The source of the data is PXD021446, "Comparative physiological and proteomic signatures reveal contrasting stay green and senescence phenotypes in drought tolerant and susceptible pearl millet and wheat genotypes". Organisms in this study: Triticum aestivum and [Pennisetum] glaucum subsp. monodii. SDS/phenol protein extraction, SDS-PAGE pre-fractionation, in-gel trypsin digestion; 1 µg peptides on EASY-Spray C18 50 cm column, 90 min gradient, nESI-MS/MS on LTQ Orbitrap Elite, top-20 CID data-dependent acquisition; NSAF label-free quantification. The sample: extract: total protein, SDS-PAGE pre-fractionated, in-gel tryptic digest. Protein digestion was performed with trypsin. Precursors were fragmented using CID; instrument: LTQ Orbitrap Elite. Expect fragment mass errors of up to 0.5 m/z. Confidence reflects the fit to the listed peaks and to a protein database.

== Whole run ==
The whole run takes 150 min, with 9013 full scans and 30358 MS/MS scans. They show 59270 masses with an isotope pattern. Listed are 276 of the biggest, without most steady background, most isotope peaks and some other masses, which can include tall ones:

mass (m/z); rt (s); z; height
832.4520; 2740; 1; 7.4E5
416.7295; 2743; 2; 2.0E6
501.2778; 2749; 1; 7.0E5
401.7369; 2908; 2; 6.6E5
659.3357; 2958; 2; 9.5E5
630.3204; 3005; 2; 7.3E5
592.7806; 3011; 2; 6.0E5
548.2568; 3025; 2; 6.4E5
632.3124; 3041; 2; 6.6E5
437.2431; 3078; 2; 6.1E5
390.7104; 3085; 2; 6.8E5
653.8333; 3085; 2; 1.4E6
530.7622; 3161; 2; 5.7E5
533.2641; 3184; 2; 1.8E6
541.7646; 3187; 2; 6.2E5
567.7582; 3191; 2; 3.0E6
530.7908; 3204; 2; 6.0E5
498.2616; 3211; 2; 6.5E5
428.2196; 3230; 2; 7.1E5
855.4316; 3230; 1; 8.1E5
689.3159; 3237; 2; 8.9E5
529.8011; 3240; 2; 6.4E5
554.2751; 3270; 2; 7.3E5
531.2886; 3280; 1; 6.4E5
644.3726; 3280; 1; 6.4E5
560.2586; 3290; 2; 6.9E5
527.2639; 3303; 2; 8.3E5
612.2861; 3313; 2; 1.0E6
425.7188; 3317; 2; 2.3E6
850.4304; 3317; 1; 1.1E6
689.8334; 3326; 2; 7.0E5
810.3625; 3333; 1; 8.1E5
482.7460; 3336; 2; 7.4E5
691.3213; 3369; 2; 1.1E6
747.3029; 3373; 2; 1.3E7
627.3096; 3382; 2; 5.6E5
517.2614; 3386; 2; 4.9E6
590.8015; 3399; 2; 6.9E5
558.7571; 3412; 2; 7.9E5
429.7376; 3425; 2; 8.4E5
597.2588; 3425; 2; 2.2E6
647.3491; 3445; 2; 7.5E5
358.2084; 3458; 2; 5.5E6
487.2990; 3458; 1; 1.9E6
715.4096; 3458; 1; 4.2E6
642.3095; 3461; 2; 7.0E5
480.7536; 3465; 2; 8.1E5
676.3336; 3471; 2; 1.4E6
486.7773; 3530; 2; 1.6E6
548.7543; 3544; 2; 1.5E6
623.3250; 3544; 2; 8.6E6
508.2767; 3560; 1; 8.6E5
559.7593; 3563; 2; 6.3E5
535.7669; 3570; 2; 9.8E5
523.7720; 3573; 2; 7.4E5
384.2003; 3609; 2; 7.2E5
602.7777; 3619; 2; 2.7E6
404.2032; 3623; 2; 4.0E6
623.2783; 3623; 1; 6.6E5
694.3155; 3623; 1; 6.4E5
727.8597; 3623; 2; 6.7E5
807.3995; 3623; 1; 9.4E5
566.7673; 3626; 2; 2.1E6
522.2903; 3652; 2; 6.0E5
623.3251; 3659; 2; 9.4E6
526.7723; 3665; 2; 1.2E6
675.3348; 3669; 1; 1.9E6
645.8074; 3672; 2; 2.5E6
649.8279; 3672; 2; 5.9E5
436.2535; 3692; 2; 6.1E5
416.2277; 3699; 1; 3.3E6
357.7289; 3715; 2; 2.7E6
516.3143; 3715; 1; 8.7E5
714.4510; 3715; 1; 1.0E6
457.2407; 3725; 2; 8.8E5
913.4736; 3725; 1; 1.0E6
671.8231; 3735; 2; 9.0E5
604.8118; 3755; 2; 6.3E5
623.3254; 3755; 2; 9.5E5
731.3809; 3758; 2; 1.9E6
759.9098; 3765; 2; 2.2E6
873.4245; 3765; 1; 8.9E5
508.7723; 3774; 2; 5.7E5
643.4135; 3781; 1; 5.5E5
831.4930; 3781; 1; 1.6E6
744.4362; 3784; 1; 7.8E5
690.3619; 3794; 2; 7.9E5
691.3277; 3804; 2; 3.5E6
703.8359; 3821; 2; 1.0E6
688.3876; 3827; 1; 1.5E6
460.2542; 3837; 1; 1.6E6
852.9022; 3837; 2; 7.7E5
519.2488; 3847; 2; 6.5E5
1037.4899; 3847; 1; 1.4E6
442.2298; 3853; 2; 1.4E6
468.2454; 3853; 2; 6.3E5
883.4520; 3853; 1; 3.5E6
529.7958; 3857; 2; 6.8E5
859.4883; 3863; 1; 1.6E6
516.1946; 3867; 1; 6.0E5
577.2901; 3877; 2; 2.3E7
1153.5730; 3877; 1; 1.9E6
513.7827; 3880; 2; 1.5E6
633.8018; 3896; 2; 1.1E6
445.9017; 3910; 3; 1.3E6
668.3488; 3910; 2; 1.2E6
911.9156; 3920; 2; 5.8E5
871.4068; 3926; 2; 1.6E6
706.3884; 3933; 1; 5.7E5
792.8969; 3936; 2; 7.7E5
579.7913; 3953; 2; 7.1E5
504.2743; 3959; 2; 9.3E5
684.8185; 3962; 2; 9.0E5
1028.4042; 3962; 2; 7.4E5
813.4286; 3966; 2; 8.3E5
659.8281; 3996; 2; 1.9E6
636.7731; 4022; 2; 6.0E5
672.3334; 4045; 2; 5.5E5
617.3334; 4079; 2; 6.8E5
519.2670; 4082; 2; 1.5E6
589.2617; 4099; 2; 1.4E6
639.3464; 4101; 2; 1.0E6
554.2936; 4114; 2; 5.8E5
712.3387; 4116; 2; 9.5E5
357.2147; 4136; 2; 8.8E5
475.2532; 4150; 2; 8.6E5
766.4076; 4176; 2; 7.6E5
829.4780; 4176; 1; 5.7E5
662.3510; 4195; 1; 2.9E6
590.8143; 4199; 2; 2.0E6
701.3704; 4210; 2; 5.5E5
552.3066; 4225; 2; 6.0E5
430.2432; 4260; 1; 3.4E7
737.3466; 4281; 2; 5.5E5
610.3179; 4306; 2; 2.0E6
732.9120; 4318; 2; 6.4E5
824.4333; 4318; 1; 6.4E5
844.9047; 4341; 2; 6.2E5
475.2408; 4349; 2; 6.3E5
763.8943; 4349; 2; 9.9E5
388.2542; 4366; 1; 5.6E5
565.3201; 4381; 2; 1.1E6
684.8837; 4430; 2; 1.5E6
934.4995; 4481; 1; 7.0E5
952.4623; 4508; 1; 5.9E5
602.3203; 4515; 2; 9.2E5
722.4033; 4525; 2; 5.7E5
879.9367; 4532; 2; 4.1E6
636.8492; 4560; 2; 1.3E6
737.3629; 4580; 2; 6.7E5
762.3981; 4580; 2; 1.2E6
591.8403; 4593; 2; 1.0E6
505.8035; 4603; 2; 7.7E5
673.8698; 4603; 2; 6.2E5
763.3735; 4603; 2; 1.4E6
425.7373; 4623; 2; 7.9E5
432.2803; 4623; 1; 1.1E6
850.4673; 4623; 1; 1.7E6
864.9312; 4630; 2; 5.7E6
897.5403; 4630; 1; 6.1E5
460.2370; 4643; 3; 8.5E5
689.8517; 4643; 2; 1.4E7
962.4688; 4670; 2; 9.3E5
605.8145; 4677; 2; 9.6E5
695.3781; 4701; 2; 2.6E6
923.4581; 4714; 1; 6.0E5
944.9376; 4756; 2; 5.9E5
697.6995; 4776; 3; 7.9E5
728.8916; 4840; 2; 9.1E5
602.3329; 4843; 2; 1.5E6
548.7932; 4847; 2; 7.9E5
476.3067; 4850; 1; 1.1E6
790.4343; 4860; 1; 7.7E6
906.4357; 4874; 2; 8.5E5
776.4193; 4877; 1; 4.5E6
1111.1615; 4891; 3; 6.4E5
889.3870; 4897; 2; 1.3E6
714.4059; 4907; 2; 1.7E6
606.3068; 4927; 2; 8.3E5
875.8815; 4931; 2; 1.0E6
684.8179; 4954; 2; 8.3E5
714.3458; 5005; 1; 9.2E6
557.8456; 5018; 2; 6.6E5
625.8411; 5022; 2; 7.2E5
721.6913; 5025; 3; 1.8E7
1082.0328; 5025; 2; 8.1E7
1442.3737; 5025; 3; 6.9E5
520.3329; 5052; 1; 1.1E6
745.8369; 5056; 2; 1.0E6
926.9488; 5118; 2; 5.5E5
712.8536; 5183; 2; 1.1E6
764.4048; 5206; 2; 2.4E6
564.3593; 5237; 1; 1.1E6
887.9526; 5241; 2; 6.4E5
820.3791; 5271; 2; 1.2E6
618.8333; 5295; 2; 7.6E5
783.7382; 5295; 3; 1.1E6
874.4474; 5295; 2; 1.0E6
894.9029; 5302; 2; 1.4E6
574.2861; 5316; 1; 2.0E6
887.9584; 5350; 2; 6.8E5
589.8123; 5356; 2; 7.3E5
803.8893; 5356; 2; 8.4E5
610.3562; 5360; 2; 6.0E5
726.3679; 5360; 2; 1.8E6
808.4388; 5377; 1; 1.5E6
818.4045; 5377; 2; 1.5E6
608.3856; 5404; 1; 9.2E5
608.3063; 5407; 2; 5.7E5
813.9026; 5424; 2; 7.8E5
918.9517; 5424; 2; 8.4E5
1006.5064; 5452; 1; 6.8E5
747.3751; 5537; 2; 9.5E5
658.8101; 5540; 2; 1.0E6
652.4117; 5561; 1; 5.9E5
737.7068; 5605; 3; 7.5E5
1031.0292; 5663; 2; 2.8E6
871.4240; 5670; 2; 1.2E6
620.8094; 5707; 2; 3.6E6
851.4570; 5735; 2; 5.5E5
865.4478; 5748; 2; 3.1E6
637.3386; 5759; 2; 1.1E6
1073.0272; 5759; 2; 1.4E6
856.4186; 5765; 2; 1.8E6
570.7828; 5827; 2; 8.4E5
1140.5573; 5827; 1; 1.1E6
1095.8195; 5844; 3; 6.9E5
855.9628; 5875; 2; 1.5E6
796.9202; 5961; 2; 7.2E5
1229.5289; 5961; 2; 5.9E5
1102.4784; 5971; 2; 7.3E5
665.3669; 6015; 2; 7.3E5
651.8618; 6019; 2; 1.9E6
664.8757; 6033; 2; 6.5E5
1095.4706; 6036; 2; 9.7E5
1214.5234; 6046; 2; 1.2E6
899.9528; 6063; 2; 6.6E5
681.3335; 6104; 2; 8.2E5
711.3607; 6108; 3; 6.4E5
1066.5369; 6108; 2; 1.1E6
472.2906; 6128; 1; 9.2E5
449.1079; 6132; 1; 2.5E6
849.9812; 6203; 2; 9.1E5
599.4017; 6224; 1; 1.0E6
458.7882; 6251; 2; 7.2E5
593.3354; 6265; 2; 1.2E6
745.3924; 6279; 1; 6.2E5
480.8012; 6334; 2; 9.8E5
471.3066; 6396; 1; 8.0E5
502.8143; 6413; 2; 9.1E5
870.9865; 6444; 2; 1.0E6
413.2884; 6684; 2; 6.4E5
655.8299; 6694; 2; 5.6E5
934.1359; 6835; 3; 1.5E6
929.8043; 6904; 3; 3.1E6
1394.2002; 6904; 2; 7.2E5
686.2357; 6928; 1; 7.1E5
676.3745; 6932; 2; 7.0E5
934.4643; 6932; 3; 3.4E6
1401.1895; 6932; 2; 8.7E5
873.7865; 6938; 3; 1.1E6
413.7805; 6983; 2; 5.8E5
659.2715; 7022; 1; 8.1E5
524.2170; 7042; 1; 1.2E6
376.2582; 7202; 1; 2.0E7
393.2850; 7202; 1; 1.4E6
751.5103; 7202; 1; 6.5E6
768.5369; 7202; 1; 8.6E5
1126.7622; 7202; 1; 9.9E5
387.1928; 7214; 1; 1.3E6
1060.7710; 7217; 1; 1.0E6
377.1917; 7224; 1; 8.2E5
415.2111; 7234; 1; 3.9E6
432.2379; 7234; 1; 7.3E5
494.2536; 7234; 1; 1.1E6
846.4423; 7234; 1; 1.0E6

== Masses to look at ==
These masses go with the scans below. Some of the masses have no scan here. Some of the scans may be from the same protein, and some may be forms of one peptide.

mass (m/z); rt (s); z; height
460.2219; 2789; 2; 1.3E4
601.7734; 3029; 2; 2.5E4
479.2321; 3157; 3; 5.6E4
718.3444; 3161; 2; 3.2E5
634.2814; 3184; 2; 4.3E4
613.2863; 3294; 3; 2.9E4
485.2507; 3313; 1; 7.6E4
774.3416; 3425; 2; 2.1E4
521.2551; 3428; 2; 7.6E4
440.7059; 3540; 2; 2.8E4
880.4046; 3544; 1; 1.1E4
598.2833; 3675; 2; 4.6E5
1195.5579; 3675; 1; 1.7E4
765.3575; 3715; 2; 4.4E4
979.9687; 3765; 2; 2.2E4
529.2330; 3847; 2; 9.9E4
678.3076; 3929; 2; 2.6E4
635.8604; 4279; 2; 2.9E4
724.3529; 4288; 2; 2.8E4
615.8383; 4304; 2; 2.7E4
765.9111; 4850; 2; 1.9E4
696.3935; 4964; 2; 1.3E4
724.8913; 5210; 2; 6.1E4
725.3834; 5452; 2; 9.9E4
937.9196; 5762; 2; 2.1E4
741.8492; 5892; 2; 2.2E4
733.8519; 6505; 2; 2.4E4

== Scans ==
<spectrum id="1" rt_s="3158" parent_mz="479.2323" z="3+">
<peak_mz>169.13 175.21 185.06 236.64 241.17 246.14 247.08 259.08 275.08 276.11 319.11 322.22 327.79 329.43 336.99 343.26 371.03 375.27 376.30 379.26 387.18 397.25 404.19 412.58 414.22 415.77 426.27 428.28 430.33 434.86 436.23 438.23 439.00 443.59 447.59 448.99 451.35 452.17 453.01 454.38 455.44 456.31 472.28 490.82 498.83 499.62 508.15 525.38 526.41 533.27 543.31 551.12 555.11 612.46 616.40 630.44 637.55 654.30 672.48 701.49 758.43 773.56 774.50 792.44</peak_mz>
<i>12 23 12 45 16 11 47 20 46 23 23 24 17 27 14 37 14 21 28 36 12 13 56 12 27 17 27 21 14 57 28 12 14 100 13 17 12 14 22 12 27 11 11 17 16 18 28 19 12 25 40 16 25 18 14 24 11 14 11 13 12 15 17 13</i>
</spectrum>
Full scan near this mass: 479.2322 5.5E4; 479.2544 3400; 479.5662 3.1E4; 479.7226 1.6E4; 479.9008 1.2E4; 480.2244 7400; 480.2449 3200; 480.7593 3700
What each peak is: 175.21 (y1), 375.27 (y3), 472.28 (y4), 236.64 (y4++), 322.22 (y5++), 379.26 (y6++), 443.59 (y7++), 551.12 (b4), 397.25 (b6++), 275.08 (b2-H2O), 404.19 (b3-H2O)
Ranked matches:
#1 EYEEQNK(+43.01)PVTR (fairly high)
From: Uncharacterized protein (LOC123159576, A0A3B6SBS4, Triticum aestivum)

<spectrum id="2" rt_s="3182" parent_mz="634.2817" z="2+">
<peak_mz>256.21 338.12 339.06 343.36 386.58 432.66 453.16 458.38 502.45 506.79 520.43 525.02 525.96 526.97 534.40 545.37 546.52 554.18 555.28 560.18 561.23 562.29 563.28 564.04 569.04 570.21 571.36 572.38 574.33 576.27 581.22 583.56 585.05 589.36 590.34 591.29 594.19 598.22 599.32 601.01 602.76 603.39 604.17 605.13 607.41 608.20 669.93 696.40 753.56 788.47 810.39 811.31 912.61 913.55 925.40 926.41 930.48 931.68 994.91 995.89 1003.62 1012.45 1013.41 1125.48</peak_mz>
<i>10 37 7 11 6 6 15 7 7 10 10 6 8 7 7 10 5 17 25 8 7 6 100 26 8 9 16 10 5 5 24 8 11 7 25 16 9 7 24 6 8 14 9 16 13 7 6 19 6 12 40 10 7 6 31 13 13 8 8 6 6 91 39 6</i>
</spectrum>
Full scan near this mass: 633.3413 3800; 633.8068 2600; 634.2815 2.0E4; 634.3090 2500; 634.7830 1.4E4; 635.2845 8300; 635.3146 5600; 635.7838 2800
What each peak is: 338.12 (y2), 453.16 (y3), 581.22 (y4), 696.40 (y5), 810.39 (y6), 925.40 (y7), 1012.45 (y8), 506.79 (y8++), 1125.48 (y9), 563.28 (y9++), 256.21 (b3), 343.36 (b4), 458.38 (b5), 930.48 (b9), 555.28 (b6-NH3), 912.61 (b9-H2O), 554.18 (b6-H2O or y9-H2O++), 811.31 (y6 iso1), 926.41 (y7 iso1), 1013.41 (y8 iso1)
Ranked matches:
#1 AAISDNDQDYR (high)
From: AP-1 complex subunit gamma (LOC123169641, A0A3B6TKB7, Triticum aestivum)

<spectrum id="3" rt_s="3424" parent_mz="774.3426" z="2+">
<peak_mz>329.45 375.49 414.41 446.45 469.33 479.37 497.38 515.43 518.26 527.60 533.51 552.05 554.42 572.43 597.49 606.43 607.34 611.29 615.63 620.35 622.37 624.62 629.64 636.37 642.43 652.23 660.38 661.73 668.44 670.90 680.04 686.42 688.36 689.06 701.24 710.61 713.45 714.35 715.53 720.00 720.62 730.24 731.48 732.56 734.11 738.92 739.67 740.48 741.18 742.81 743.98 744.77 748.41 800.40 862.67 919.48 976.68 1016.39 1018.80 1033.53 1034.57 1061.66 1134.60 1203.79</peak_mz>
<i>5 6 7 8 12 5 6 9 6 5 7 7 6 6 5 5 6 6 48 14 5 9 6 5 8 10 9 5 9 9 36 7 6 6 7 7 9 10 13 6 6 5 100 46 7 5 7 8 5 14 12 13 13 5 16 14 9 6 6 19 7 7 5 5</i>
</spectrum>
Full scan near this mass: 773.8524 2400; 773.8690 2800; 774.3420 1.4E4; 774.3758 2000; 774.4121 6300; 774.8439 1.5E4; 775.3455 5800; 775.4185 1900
What each peak is: 446.45 (y4), 533.51 (y5), 620.35 (y6), 748.41 (y8), 862.67 (y10), 919.48 (y11), 976.68 (y12), 1033.53 (y13), 615.63 (y15++), 680.04 (y16++), 572.43 (b5), 686.42 (b7), 800.40 (b9), 731.48 (y8-NH3), 670.90 (y16-H2O++), 497.38 (b4-H2O), 554.42 (b5-H2O), 611.29 (b6-H2O), 668.44 (b7-H2O), 515.43 (b4 or y5-H2O), 732.56 (y8-NH3 iso1), 1034.57 (y13 iso1)
Ranked matches:
#1 (+42.01)-M(+15.99)EPVGGGGGGASSAAER (high)
From: Protein RER1 (A0A3B6TVZ6, Triticum aestivum)

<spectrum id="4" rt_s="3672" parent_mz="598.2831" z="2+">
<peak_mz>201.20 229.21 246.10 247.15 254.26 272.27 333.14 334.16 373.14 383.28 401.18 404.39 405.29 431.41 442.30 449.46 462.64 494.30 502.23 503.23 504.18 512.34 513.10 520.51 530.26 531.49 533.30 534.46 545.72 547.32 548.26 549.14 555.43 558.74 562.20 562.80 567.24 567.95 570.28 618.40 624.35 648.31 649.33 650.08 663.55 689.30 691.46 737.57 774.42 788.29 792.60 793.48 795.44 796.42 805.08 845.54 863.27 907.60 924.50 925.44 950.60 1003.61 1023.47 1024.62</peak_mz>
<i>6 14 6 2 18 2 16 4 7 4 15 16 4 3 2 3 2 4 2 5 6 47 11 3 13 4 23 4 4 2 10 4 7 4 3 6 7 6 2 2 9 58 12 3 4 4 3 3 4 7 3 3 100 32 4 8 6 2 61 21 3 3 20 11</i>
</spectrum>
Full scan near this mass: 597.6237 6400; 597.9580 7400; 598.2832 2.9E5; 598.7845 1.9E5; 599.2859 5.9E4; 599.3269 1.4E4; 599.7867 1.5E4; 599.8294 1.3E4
What each peak is: 246.10 (y2), 333.14 (y3), 404.39 (y4), 533.30 (y5), 648.31 (y6), 795.44 (y7), 924.50 (y8), 1023.47 (y9), 512.34 (y9++), 562.80 (y10++), 272.27 (b3), 401.18 (b4), 548.26 (b5), 229.21 (y2-NH3), 254.26 (b3-H2O), 383.28 (b4-H2O), 530.26 (b5-H2O), 774.42 (b7-H2O), 373.14 (a4), 405.29 (y4 iso1), 534.46 (y5 iso1), 549.14 (b5 iso1), 649.33 (y6 iso1), 796.42 (y7 iso1), 925.44 (y8 iso1), 1024.62 (y9 iso1)
Ranked matches:
#1 ATVEFDEASAR (high)
From: Uncharacterized protein (LOC123159576, A0A3B6SBS4, Triticum aestivum)

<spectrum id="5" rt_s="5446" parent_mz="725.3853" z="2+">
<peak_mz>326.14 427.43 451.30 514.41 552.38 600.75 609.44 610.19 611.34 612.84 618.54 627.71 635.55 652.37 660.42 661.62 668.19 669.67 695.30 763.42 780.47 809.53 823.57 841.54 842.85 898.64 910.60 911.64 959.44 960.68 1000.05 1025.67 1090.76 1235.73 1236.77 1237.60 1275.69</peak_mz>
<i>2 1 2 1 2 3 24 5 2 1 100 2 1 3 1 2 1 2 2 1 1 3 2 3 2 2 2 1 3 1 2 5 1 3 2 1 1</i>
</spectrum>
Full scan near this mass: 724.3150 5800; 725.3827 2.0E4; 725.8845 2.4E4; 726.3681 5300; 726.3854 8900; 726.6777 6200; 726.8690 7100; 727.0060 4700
What each peak is: 451.30 (y3), 552.38 (y4), 609.44 (y5), 809.53 (y7), 910.60 (y8), 1025.67 (y9), 1235.73 (y11), 618.54 (y11++), 841.54 (b8), 823.57 (b8-H2O), 911.64 (y8 iso1), 1236.77 (y11 iso1)
Ranked matches:
#1 DVPLDTSLGTYIR (high)
From: Alpha/beta hydrolase fold-3 domain-containing protein (LOC123157953, A0A3B6SGC6, Triticum aestivum) (or a close relative)

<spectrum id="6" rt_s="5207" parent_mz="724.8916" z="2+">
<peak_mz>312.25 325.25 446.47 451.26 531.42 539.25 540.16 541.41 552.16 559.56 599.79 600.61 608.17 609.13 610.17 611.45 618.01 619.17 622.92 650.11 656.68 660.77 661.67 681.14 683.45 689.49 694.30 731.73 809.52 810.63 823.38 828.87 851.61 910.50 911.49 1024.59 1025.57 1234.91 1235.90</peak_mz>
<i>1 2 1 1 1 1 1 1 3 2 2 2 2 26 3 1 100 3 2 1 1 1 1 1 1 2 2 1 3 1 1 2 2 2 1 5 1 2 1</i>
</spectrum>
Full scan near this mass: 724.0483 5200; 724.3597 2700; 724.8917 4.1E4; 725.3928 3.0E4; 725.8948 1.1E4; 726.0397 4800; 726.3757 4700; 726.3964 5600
What each peak is: 552.16 (y4), 809.52 (y7), 910.50 (y8), 1024.59 (y9), 1234.91 (y11), 618.01 (y11++), 609.13 (y5 or y11-H2O++), 810.63 (y7 iso1), 911.49 (y8 iso1), 1025.57 (y9 iso1), 1235.90 (y11 iso1)
Ranked matches:
#1 DVPLNTSLGTYIR (high)
From: Alpha/beta hydrolase fold-3 domain-containing protein (LOC123157953, A0A3B6SGC6, Triticum aestivum)

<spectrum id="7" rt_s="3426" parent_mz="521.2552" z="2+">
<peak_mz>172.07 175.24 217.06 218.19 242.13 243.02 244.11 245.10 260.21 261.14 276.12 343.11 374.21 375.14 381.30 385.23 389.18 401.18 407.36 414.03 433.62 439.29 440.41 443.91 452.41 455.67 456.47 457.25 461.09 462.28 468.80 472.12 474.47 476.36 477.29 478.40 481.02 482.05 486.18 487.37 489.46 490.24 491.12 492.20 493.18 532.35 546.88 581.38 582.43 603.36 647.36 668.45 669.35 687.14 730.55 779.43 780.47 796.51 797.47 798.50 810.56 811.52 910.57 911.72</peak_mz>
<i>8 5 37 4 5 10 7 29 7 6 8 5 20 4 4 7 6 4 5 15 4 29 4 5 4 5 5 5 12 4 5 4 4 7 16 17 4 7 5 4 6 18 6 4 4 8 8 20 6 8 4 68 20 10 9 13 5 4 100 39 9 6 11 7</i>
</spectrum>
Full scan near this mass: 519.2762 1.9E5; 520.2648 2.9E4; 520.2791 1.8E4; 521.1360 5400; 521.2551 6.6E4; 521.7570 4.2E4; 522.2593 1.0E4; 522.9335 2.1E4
What each peak is: 175.24 (y1), 276.12 (y2), 439.29 (y3), 581.38 (y5), 668.45 (y6), 797.47 (y7), 910.57 (y8), 245.10 (b2), 374.21 (b3), 532.35 (b5), 603.36 (b6), 779.43 (y7-H2O), 217.06 (a2), 375.14 (b3 iso1), 440.41 (y3 iso1), 582.43 (y5 iso1), 669.35 (y6 iso1), 798.50 (y7 iso1), 911.72 (y8 iso1)
Ranked matches:
#1 MLESAAYTR (high)
From: Uncharacterized protein (LOC123159576, A0A3B6SBS4, Triticum aestivum)

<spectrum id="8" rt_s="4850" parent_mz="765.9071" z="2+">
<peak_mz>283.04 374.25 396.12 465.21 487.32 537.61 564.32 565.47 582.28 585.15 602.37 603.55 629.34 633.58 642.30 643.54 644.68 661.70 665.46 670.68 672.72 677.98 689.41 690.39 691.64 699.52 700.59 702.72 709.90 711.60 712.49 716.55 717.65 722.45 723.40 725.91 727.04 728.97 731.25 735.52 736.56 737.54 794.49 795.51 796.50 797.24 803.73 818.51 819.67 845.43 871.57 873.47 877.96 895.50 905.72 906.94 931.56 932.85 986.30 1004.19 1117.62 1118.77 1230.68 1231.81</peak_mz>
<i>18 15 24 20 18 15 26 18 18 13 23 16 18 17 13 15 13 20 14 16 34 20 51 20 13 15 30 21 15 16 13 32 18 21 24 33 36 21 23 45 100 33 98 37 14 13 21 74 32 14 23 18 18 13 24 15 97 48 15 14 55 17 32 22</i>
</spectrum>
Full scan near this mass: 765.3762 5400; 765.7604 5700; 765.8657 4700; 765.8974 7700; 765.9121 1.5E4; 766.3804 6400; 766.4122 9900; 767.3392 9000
What each peak is: 374.25 (y3), 487.32 (y4), 602.37 (y5), 689.41 (y6), 818.51 (y7), 931.56 (y8), 1117.62 (y10), 1230.68 (y11), 582.28 (b5-H2O), 690.39 (y6 iso1), 819.67 (y7 iso1), 1118.77 (y10 iso1), 1231.81 (y11 iso1)
Ranked matches:
#1 EK(+43.01)ISVLESDIAQR (low)
#2 (+43.01)-EKISVLESDIAQR (very low)
From: Uncharacterized protein (CFC21_097558, A0A9R1LUP9, Triticum aestivum)

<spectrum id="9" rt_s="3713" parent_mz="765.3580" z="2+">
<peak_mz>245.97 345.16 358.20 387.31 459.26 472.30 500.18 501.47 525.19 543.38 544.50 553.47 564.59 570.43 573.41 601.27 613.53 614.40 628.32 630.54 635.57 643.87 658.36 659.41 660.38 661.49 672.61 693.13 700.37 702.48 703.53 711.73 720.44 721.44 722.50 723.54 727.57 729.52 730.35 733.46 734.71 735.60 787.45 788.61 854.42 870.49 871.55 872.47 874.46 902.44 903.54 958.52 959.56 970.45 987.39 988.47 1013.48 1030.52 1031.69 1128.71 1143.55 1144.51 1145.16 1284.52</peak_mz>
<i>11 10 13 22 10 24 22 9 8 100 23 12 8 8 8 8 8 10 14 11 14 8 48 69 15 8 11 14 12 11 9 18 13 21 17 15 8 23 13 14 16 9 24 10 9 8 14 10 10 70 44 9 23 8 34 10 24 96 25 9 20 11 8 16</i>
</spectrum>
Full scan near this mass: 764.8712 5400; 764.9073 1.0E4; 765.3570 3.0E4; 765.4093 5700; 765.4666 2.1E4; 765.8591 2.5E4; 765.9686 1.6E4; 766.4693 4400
What each peak is: 345.16 (y3), 543.38 (y5), 658.36 (y6), 787.45 (y7), 902.44 (y8), 1030.52 (y9), 1143.55 (y10), 387.31 (b4), 500.18 (b5), 628.32 (b6), 987.39 (b9), 1284.52 (b12), 1013.48 (y9-NH3), 854.42 (b8-H2O), 970.45 (b9-NH3), 472.30 (a5), 544.50 (y5 iso1), 788.61 (y7 iso1), 903.54 (y8 iso1), 988.47 (b9 iso1), 1031.69 (y9 iso1), 1144.51 (y10 iso1)
Ranked matches:
#1 AADEIQDEDPTVAR (high)
From: 1,3-beta-glucan synthase (LOC780611, A0A3B6KTN0, Triticum aestivum)

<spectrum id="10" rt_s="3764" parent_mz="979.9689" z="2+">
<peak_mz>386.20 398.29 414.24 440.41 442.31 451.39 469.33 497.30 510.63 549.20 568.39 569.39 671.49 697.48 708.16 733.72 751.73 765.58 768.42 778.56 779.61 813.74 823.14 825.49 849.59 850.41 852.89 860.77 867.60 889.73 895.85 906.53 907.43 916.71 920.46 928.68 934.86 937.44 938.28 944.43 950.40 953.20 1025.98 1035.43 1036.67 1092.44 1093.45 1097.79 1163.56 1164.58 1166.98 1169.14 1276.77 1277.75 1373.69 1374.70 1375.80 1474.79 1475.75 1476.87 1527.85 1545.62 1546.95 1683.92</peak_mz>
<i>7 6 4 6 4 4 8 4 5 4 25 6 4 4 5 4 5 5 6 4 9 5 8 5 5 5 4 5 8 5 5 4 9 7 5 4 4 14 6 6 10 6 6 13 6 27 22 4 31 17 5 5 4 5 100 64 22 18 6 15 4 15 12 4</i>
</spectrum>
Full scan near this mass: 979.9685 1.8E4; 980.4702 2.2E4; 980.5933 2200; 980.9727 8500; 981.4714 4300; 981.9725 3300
What each peak is: 549.20 (y5), 850.41 (y8), 907.43 (y9), 1035.43 (y11), 1092.44 (y12), 1163.56 (y13), 1276.77 (y14), 1373.69 (y15), 1474.79 (y16), 1545.62 (y17), 823.14 (y18++), 414.24 (b5), 867.60 (b10), 1683.92 (b20), 1527.85 (y17-H2O), 568.39 (b7-H2O), 778.56 (b9-H2O), 849.59 (b10-H2O), 906.53 (b11-H2O), 1277.75 (b16-H2O), 386.20 (a5), 1093.45 (y12 iso1), 1164.58 (y13 iso1), 1374.70 (y15 iso1), 1475.75 (y16 iso1)
Ranked matches:
#1 VSGAVATPIAGAGGGEDGSEEK (high)
From: Uncharacterized protein (LOC123159576, A0A3B6SBS4, Triticum aestivum)

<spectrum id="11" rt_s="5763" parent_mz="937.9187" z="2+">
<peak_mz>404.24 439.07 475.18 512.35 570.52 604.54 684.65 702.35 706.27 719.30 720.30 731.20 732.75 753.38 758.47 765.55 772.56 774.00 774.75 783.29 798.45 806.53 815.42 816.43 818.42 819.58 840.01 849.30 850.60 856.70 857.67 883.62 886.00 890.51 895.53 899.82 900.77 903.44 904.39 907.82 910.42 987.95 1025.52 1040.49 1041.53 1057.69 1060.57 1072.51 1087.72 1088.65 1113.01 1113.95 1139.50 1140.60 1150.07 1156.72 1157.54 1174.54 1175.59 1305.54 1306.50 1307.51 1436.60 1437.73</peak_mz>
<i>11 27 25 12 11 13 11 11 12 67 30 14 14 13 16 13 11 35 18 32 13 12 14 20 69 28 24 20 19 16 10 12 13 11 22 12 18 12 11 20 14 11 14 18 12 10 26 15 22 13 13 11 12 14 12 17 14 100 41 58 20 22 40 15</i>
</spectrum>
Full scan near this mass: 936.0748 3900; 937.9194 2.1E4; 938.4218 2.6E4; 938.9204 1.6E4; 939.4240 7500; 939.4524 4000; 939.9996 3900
What each peak is: 404.24 (y4), 475.18 (y5), 719.30 (y7), 818.42 (y8), 1060.57 (y10), 1174.54 (y11), 1305.54 (y12), 1436.60 (y13), 783.29 (y14++), 439.07 (b3), 815.42 (b6), 774.00 (y14-H2O++), 1139.50 (b9-NH3), 720.30 (y7 iso1), 819.58 (y8 iso1), 1175.59 (y11 iso1), 1306.50 (y12 iso1), 1437.73 (y13 iso1)
Ranked matches:
#1 YFQMMNELVDEAADAK (high)
From: Uncharacterized protein (LOC123159576, A0A3B6SBS4, Triticum aestivum)

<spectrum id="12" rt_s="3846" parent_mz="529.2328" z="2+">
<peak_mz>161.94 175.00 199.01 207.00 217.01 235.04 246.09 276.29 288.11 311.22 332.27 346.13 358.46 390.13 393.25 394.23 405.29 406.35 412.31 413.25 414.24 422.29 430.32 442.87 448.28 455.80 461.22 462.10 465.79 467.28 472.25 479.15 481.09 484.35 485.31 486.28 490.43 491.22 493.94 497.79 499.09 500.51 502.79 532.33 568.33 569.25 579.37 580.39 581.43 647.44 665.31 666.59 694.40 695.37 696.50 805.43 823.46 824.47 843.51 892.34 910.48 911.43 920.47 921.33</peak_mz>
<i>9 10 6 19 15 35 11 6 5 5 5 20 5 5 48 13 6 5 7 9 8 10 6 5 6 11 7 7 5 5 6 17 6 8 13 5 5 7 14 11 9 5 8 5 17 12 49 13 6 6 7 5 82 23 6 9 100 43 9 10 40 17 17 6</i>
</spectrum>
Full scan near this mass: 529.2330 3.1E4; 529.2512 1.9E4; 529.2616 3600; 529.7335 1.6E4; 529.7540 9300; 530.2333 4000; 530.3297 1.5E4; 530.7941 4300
What each peak is: 175.00 (y1), 246.09 (y2), 393.25 (y3), 579.37 (y5), 694.40 (y6), 823.46 (y7), 412.31 (y7++), 910.48 (y8), 455.80 (y8++), 235.04 (b2), 479.15 (b4), 665.31 (b6), 491.22 (y4-NH3), 805.43 (y7-H2O), 892.34 (y8-H2O), 217.01 (b2-H2O), 346.13 (b3-H2O), 461.22 (b4-H2O), 532.33 (b5-H2O), 207.00 (a2), 394.23 (y3 iso1), 580.39 (y5 iso1), 695.37 (y6 iso1), 824.47 (y7 iso1), 911.43 (y8 iso1)
Ranked matches:
#1 FSEDADFAR (high)
From: Peroxidase (LOC123115454, A0A3B5YUC7, Triticum aestivum)

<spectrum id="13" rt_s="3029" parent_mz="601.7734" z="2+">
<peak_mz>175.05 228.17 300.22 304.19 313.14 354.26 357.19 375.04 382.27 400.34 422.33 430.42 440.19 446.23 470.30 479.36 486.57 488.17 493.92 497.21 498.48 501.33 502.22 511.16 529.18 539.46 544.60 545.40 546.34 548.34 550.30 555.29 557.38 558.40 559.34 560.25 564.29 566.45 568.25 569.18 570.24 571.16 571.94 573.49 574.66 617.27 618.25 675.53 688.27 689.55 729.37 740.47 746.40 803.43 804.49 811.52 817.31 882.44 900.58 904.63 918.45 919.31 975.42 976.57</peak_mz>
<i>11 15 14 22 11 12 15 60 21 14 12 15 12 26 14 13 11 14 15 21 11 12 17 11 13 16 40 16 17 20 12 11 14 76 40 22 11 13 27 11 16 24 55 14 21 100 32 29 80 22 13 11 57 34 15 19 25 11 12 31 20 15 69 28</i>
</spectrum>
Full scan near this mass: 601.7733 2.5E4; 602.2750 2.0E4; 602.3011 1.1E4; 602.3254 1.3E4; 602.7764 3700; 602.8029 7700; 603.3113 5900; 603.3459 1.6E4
What each peak is: 175.05 (y1), 304.19 (y2), 375.04 (y3), 446.23 (y4), 560.25 (y5), 617.27 (y6), 688.27 (y7), 803.43 (y8), 918.45 (y9), 975.42 (y10), 488.17 (y10++), 544.60 (y11++), 573.49 (y12++), 228.17 (b3), 357.19 (y3-H2O), 497.21 (b6-H2O), 568.25 (b7-H2O), 569.18 (b7-H2O iso1), 618.25 (y6 iso1), 804.49 (y8 iso1), 976.57 (y10 iso1)
Ranked matches:
#1 GGIGDDAGNAAER (high)
From: BHLH domain-containing protein (LOC123123218, A0A3B6MZ96, Triticum aestivum)

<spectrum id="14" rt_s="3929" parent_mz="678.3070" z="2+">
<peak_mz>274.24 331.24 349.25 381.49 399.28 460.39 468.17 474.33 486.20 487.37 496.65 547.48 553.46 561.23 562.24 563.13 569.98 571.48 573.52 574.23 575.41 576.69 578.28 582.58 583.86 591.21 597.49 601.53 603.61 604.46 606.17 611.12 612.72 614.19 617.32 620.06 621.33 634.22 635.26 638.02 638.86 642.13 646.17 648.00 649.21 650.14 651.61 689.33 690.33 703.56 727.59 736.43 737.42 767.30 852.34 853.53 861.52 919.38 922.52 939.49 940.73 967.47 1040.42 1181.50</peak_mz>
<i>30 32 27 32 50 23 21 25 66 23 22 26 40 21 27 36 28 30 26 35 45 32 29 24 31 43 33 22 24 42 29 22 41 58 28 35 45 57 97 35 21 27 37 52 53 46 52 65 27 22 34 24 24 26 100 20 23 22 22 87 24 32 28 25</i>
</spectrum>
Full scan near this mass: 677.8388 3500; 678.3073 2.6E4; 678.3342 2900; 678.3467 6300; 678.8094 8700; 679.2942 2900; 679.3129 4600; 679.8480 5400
What each peak is: 274.24 (y2), 460.39 (y4), 574.23 (y5), 689.33 (y6), 852.34 (y7), 939.49 (y8), 1040.42 (y9), 571.48 (y10++), 967.47 (b9), 1181.50 (b11), 486.20 (b5-H2O), 487.37 (b5-H2O iso1), 690.33 (y6 iso1), 853.53 (y7 iso1)
Ranked matches:
#1 (+42.01)-ATTTSYDNADVR (high)
From: VQ domain-containing protein (A0A3B6SJQ5, Triticum aestivum)

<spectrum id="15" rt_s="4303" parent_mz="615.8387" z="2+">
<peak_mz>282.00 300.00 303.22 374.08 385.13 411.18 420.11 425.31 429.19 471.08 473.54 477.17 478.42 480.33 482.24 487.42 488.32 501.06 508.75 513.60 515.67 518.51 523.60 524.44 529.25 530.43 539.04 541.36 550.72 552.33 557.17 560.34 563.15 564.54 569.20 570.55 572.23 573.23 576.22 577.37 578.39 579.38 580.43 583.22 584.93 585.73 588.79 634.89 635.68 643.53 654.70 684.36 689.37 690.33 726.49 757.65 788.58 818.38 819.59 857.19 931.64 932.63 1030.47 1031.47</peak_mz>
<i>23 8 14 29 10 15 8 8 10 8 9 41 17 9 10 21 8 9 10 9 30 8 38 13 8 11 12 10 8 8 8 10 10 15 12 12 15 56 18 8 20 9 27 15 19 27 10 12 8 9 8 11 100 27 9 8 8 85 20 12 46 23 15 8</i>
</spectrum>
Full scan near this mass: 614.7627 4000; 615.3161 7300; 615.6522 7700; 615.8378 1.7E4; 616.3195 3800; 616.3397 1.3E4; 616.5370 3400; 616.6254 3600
What each peak is: 303.22 (y2), 374.08 (y3), 487.42 (y4), 689.37 (y6), 818.38 (y7), 931.64 (y8), 1030.47 (y9), 515.67 (y9++), 300.00 (b3), 488.32 (y4 iso1), 690.33 (y6 iso1), 932.63 (y8 iso1), 1031.47 (y9 iso1)
Ranked matches:
#1 ISVLESDIAQR (high)
From: Uncharacterized protein (CFC21_097558, A0A9R1LUP9, Triticum aestivum)

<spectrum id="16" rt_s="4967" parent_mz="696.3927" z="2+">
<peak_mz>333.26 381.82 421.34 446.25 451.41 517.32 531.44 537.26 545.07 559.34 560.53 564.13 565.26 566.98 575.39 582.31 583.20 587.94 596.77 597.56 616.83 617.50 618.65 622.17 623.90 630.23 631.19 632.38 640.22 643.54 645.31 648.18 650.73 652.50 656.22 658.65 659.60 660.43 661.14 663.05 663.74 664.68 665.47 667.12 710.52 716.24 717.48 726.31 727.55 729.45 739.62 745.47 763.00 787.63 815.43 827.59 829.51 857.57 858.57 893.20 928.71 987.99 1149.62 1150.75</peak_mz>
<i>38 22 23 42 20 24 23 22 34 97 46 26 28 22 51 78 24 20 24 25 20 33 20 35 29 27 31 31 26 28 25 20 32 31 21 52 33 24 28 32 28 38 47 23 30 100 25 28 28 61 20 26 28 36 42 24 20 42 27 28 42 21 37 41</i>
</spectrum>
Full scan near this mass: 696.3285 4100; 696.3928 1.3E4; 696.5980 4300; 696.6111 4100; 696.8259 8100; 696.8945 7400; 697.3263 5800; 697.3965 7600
What each peak is: 333.26 (y3), 446.25 (y4), 559.34 (y5), 729.45 (y7), 857.57 (y8), 1149.62 (y10), 575.39 (y10++), 645.31 (b5-H2O), 560.53 (y5 iso1), 858.57 (y8 iso1)
Ranked matches:
#1 EIYEQAVILSVK (high)
From: PCI domain-containing protein (CFC21_056459, A0A9R1GHC7, Triticum aestivum)

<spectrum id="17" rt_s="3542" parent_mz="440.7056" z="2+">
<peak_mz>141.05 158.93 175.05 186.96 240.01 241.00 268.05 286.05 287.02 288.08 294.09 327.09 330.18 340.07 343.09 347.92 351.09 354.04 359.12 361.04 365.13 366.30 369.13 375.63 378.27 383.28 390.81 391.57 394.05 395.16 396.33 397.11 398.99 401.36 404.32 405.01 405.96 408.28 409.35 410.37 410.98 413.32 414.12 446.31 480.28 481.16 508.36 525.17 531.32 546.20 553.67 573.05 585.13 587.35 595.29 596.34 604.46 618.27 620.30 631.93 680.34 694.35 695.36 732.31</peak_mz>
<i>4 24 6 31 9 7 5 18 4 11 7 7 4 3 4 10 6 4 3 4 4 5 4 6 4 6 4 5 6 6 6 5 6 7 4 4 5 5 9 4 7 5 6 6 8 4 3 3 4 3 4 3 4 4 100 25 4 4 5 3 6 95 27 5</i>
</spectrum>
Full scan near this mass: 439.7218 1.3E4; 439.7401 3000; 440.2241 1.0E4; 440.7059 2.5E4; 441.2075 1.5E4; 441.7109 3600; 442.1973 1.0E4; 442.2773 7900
What each peak is: 294.09 (y2), 351.09 (y3), 480.28 (y4), 595.29 (y5), 694.35 (y6), 347.92 (y6++), 186.96 (b2), 286.05 (b3), 268.05 (b3-H2O), 158.93 (a2), 481.16 (y4 iso1), 596.34 (y5 iso1), 695.36 (y6 iso1)
Ranked matches:
#1 DAVDEGFK (high)
From: Uncharacterized protein (LOC123159576, A0A3B6SBS4, Triticum aestivum)

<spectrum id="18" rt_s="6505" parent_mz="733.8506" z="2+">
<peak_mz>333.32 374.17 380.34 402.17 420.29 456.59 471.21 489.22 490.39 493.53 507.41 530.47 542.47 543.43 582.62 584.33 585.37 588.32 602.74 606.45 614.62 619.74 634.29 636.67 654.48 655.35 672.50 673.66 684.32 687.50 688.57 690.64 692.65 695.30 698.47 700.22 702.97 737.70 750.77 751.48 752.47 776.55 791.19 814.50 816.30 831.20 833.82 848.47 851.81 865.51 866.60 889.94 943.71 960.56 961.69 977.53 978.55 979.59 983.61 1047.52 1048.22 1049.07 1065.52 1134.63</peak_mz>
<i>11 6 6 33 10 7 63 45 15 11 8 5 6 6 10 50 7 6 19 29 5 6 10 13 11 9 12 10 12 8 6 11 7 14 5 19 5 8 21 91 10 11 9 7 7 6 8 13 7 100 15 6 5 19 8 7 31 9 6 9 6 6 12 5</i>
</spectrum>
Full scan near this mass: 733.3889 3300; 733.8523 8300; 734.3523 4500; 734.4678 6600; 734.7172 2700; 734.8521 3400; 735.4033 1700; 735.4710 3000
What each peak is: 333.32 (y3), 420.29 (y4), 507.41 (y5), 654.48 (y6), 751.48 (y7), 865.51 (y8), 978.55 (y9), 1065.52 (y10), 402.17 (b3), 489.22 (b4), 960.56 (b8), 1047.52 (b9), 1134.63 (b10), 848.47 (y8-NH3), 471.21 (b4-H2O), 584.33 (b5-H2O), 698.47 (b6-H2O), 374.17 (a3), 490.39 (b4 iso1), 585.37 (b5-H2O iso1), 752.47 (y7 iso1), 866.60 (y8 iso1), 979.59 (y9 iso1)
Ranked matches:
#1 (+42.01)-MDLSLNPFSSGTR (high)
From: AP-1 complex subunit gamma (LOC123169641, A0A3B6TKB7, Triticum aestivum)

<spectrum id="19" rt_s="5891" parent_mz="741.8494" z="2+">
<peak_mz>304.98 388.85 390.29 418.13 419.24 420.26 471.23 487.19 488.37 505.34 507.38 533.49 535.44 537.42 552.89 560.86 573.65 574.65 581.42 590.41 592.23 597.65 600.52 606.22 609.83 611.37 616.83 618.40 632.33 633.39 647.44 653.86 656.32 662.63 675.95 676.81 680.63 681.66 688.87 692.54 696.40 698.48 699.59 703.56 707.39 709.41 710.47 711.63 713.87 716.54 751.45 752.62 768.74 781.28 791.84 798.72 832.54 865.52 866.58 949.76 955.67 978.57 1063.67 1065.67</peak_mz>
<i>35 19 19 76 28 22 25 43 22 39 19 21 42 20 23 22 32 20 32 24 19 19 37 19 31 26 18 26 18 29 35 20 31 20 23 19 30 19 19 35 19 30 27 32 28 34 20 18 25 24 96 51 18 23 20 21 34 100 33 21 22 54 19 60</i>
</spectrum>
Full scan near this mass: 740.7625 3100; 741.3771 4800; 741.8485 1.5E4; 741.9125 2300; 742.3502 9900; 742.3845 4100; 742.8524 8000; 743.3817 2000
Relative to scan 18, this peptide measures about 16.00 Da heavier. Recurring here: scan 18's y5, y7, y8, y9 and y10. Shifted by that mass: that scan's b3 to 418.13, b4 to 505.34, b9 to 1063.67.
What each peak is: 507.38 (y5), 751.45 (y7), 865.52 (y8), 978.57 (y9), 1065.67 (y10), 533.49 (y10++), 647.44 (y12++), 304.98 (b2), 418.13 (b3), 505.34 (b4), 618.40 (b5), 1063.67 (b9), 487.19 (b4-H2O), 390.29 (a3), 419.24 (b3 iso1), 752.62 (y7 iso1), 866.58 (y8 iso1)
Ranked matches:
#1 (+42.01)-M(+15.99)DLSLNPFSSGTR (high)
From: AP-1 complex subunit gamma (LOC123169641, A0A3B6TKB7, Triticum aestivum)

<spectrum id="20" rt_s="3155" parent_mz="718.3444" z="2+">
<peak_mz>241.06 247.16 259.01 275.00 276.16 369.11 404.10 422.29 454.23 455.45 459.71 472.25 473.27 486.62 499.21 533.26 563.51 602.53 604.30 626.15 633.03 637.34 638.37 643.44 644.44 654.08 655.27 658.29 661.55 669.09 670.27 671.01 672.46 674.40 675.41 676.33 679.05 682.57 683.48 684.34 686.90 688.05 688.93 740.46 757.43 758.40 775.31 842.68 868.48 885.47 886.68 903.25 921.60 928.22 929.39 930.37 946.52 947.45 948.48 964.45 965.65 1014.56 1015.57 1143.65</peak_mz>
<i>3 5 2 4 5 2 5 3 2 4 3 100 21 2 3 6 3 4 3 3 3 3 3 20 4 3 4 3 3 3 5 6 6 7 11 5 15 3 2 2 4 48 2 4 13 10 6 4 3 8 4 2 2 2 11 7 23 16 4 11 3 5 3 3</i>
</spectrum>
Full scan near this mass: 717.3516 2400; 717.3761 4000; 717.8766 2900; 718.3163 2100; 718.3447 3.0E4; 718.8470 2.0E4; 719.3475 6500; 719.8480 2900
What each peak is: 276.16 (y2), 472.25 (y4), 643.44 (y5), 757.43 (y6), 885.47 (y7), 1014.56 (y8), 1143.65 (y9), 422.29 (b3), 964.45 (b7), 454.23 (y4-H2O), 740.46 (y6-NH3), 868.48 (y7-NH3), 275.00 (b2-H2O), 404.10 (b3-H2O), 533.26 (b4-H2O), 775.31 (b6-H2O), 946.52 (b7-H2O), 473.27 (y4 iso1), 644.44 (y5 iso1), 947.45 (b7-H2O iso1), 1015.57 (y8 iso1)
Ranked matches:
#1 EYEEQNK(+43.01)PVTR (fairly high)
From: Uncharacterized protein (LOC123159576, A0A3B6SBS4, Triticum aestivum)

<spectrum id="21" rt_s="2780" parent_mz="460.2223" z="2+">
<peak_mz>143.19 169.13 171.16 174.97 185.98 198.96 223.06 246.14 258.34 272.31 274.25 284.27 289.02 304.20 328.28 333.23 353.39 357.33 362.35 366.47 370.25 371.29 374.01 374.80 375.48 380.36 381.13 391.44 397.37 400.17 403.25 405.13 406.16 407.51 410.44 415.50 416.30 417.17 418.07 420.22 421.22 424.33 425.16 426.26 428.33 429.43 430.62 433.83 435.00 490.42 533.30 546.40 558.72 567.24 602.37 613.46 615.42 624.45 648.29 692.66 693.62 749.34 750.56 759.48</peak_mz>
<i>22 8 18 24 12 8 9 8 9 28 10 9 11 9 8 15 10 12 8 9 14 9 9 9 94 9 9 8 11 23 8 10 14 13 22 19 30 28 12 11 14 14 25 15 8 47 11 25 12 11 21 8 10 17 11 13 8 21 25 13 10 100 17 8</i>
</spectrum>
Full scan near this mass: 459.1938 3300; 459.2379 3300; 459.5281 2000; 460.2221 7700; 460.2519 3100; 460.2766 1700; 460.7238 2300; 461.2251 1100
What each peak is: no ion series assigned
Ranked matches: no reliable match

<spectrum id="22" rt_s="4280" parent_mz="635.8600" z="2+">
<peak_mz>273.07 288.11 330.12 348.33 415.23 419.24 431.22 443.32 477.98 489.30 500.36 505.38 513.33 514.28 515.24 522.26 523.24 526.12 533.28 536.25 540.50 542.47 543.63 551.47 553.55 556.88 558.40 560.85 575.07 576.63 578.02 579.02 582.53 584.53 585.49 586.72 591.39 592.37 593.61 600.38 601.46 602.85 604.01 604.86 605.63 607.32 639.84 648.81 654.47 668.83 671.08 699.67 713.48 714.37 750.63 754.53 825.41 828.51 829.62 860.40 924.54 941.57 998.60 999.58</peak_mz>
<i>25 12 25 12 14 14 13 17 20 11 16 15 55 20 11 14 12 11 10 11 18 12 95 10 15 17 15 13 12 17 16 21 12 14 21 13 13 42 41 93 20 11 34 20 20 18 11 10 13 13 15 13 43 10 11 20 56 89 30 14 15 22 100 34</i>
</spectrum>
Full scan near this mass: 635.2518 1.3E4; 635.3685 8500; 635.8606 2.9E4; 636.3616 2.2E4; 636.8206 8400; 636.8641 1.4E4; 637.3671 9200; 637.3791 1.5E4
What each peak is: 513.33 (y5), 600.38 (y6), 713.48 (y7), 828.51 (y8), 941.57 (y9), 998.60 (y10), 585.49 (y11++), 273.07 (b2), 330.12 (b3), 443.32 (b4), 558.40 (b5), 924.54 (y9-NH3), 415.23 (a4 or y8++), 514.28 (y5 iso1), 601.46 (y6 iso1), 714.37 (y7 iso1), 829.62 (y8 iso1), 999.58 (y10 iso1)
Ranked matches:
#1 TK(+43.01)GIDLSPAAVR (fairly high)
From: Alpha/beta hydrolase fold-3 domain-containing protein (LOC123157953, A0A3B6SGC6, Triticum aestivum)

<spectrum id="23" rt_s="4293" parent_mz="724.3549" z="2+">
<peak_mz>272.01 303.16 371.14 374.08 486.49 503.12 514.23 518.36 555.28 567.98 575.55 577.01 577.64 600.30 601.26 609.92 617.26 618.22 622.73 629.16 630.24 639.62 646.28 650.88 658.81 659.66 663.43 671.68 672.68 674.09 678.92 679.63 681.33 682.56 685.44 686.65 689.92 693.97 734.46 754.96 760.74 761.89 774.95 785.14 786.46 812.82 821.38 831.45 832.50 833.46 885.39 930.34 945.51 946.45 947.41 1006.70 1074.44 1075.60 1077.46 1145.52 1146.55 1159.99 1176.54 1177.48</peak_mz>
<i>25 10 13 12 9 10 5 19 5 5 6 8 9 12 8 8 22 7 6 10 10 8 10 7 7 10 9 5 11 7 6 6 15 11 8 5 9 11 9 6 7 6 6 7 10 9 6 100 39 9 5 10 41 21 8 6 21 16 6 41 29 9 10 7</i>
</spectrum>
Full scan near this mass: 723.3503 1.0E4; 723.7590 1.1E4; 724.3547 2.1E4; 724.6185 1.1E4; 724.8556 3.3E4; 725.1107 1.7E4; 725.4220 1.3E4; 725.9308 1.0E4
What each peak is: 272.01 (y2), 371.14 (y3), 518.36 (y4), 734.46 (y6), 831.45 (y7), 945.51 (y8), 1074.44 (y9), 1145.52 (y10), 658.81 (y11++), 303.16 (b2), 374.08 (b3), 503.12 (b4), 617.26 (b5), 930.34 (b8), 1077.46 (b9), 1176.54 (b10), 600.30 (b5-NH3), 618.22 (b5 iso1), 832.50 (y7 iso1), 946.45 (y8 iso1), 1075.60 (y9 iso1), 1146.55 (y10 iso1), 1177.48 (b10 iso1)
Ranked matches:
#1 MK(+43.01)AENPSEFVPR (fairly high)
From: Uncharacterized protein (LOC123159576, A0A3B6SBS4, Triticum aestivum)

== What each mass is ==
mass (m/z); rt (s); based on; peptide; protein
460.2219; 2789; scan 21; no label; -
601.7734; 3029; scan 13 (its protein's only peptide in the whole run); GGIGDDAGNAAER; BHLH domain-containing protein (A0A3B6MZ96) (rests on one peptide)
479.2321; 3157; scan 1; EYEEQNK(+43.01)PVTR; Uncharacterized protein (A0A3B6SBS4)
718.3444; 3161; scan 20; EYEEQNK(+43.01)PVTR; Uncharacterized protein (A0A3B6SBS4)
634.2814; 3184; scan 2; AAISDNDQDYR; AP-1 complex subunit gamma (A0A3B6TKB7)
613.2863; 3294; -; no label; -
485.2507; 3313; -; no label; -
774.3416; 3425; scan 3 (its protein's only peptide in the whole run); (+42.01)-M(+15.99)EPVGGGGGGASSAAER; Protein RER1 (A0A3B6TVZ6) (rests on one peptide)
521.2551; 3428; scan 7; MLESAAYTR; Uncharacterized protein (A0A3B6SBS4)
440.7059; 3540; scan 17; DAVDEGFK; Uncharacterized protein (A0A3B6SBS4)
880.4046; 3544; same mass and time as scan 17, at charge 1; DAVDEGFK; Uncharacterized protein (A0A3B6SBS4)
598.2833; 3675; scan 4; ATVEFDEASAR; Uncharacterized protein (A0A3B6SBS4)
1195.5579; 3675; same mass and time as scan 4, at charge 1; ATVEFDEASAR; Uncharacterized protein (A0A3B6SBS4)
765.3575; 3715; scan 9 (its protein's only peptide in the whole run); AADEIQDEDPTVAR; 1,3-beta-glucan synthase (A0A3B6KTN0) (rests on one peptide)
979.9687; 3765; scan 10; VSGAVATPIAGAGGGEDGSEEK; Uncharacterized protein (A0A3B6SBS4)
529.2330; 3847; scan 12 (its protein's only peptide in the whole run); FSEDADFAR; Peroxidase (A0A3B5YUC7) (rests on one peptide)
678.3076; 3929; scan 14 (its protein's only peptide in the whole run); (+42.01)-ATTTSYDNADVR; VQ domain-containing protein (A0A3B6SJQ5) (rests on one peptide)
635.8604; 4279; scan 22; TK(+43.01)GIDLSPAAVR; Alpha/beta hydrolase fold-3 domain-containing protein (A0A3B6SGC6)
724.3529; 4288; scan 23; MK(+43.01)AENPSEFVPR; Uncharacterized protein (A0A3B6SBS4)
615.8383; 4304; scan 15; ISVLESDIAQR; Uncharacterized protein (A0A9R1LUP9)
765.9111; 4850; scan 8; EK(+43.01)ISVLESDIAQR (site uncertain); Uncharacterized protein (A0A9R1LUP9)
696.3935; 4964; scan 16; EIYEQAVILSVK; PCI domain-containing protein (A0A9R1GHC7)
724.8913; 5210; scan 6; DVPLNTSLGTYIR; Alpha/beta hydrolase fold-3 domain-containing protein (A0A3B6SGC6)
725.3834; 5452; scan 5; DVPLDTSLGTYIR; Alpha/beta hydrolase fold-3 domain-containing protein (A0A3B6SGC6) (or a close relative)
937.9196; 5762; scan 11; YFQMMNELVDEAADAK; Uncharacterized protein (A0A3B6SBS4)
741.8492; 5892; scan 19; (+42.01)-M(+15.99)DLSLNPFSSGTR; AP-1 complex subunit gamma (A0A3B6TKB7)
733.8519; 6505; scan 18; (+42.01)-MDLSLNPFSSGTR; AP-1 complex subunit gamma (A0A3B6TKB7)

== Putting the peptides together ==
- Scans 1, 4, 7, 10, 11, 17, 20 and 23: 7 peptides of Uncharacterized protein (LOC123159576, A0A3B6SBS4, Triticum aestivum). These scans cover residues 7-27, 108-129, 172-179, 326-336 and 359-385 of its 470 residues.
- Scans 2, 18 and 19: 2 peptides of AP-1 complex subunit gamma (LOC123169641, A0A3B6TKB7, Triticum aestivum). These scans cover residues 1-13 and 43-53 of its 870 residues.
- Scans 5, 6 and 22: 3 peptides of Alpha/beta hydrolase fold-3 domain-containing protein (LOC123157953, A0A3B6SGC6, Triticum aestivum). These scans cover residues 83-95 and 209-220 of its 353 residues. 1 of the peptides could also come from a close relative.
- Scans 8 and 15: 2 peptides of Uncharacterized protein (CFC21_097558, A0A9R1LUP9, Triticum aestivum). These scans cover residues 59-71 of its 452 residues.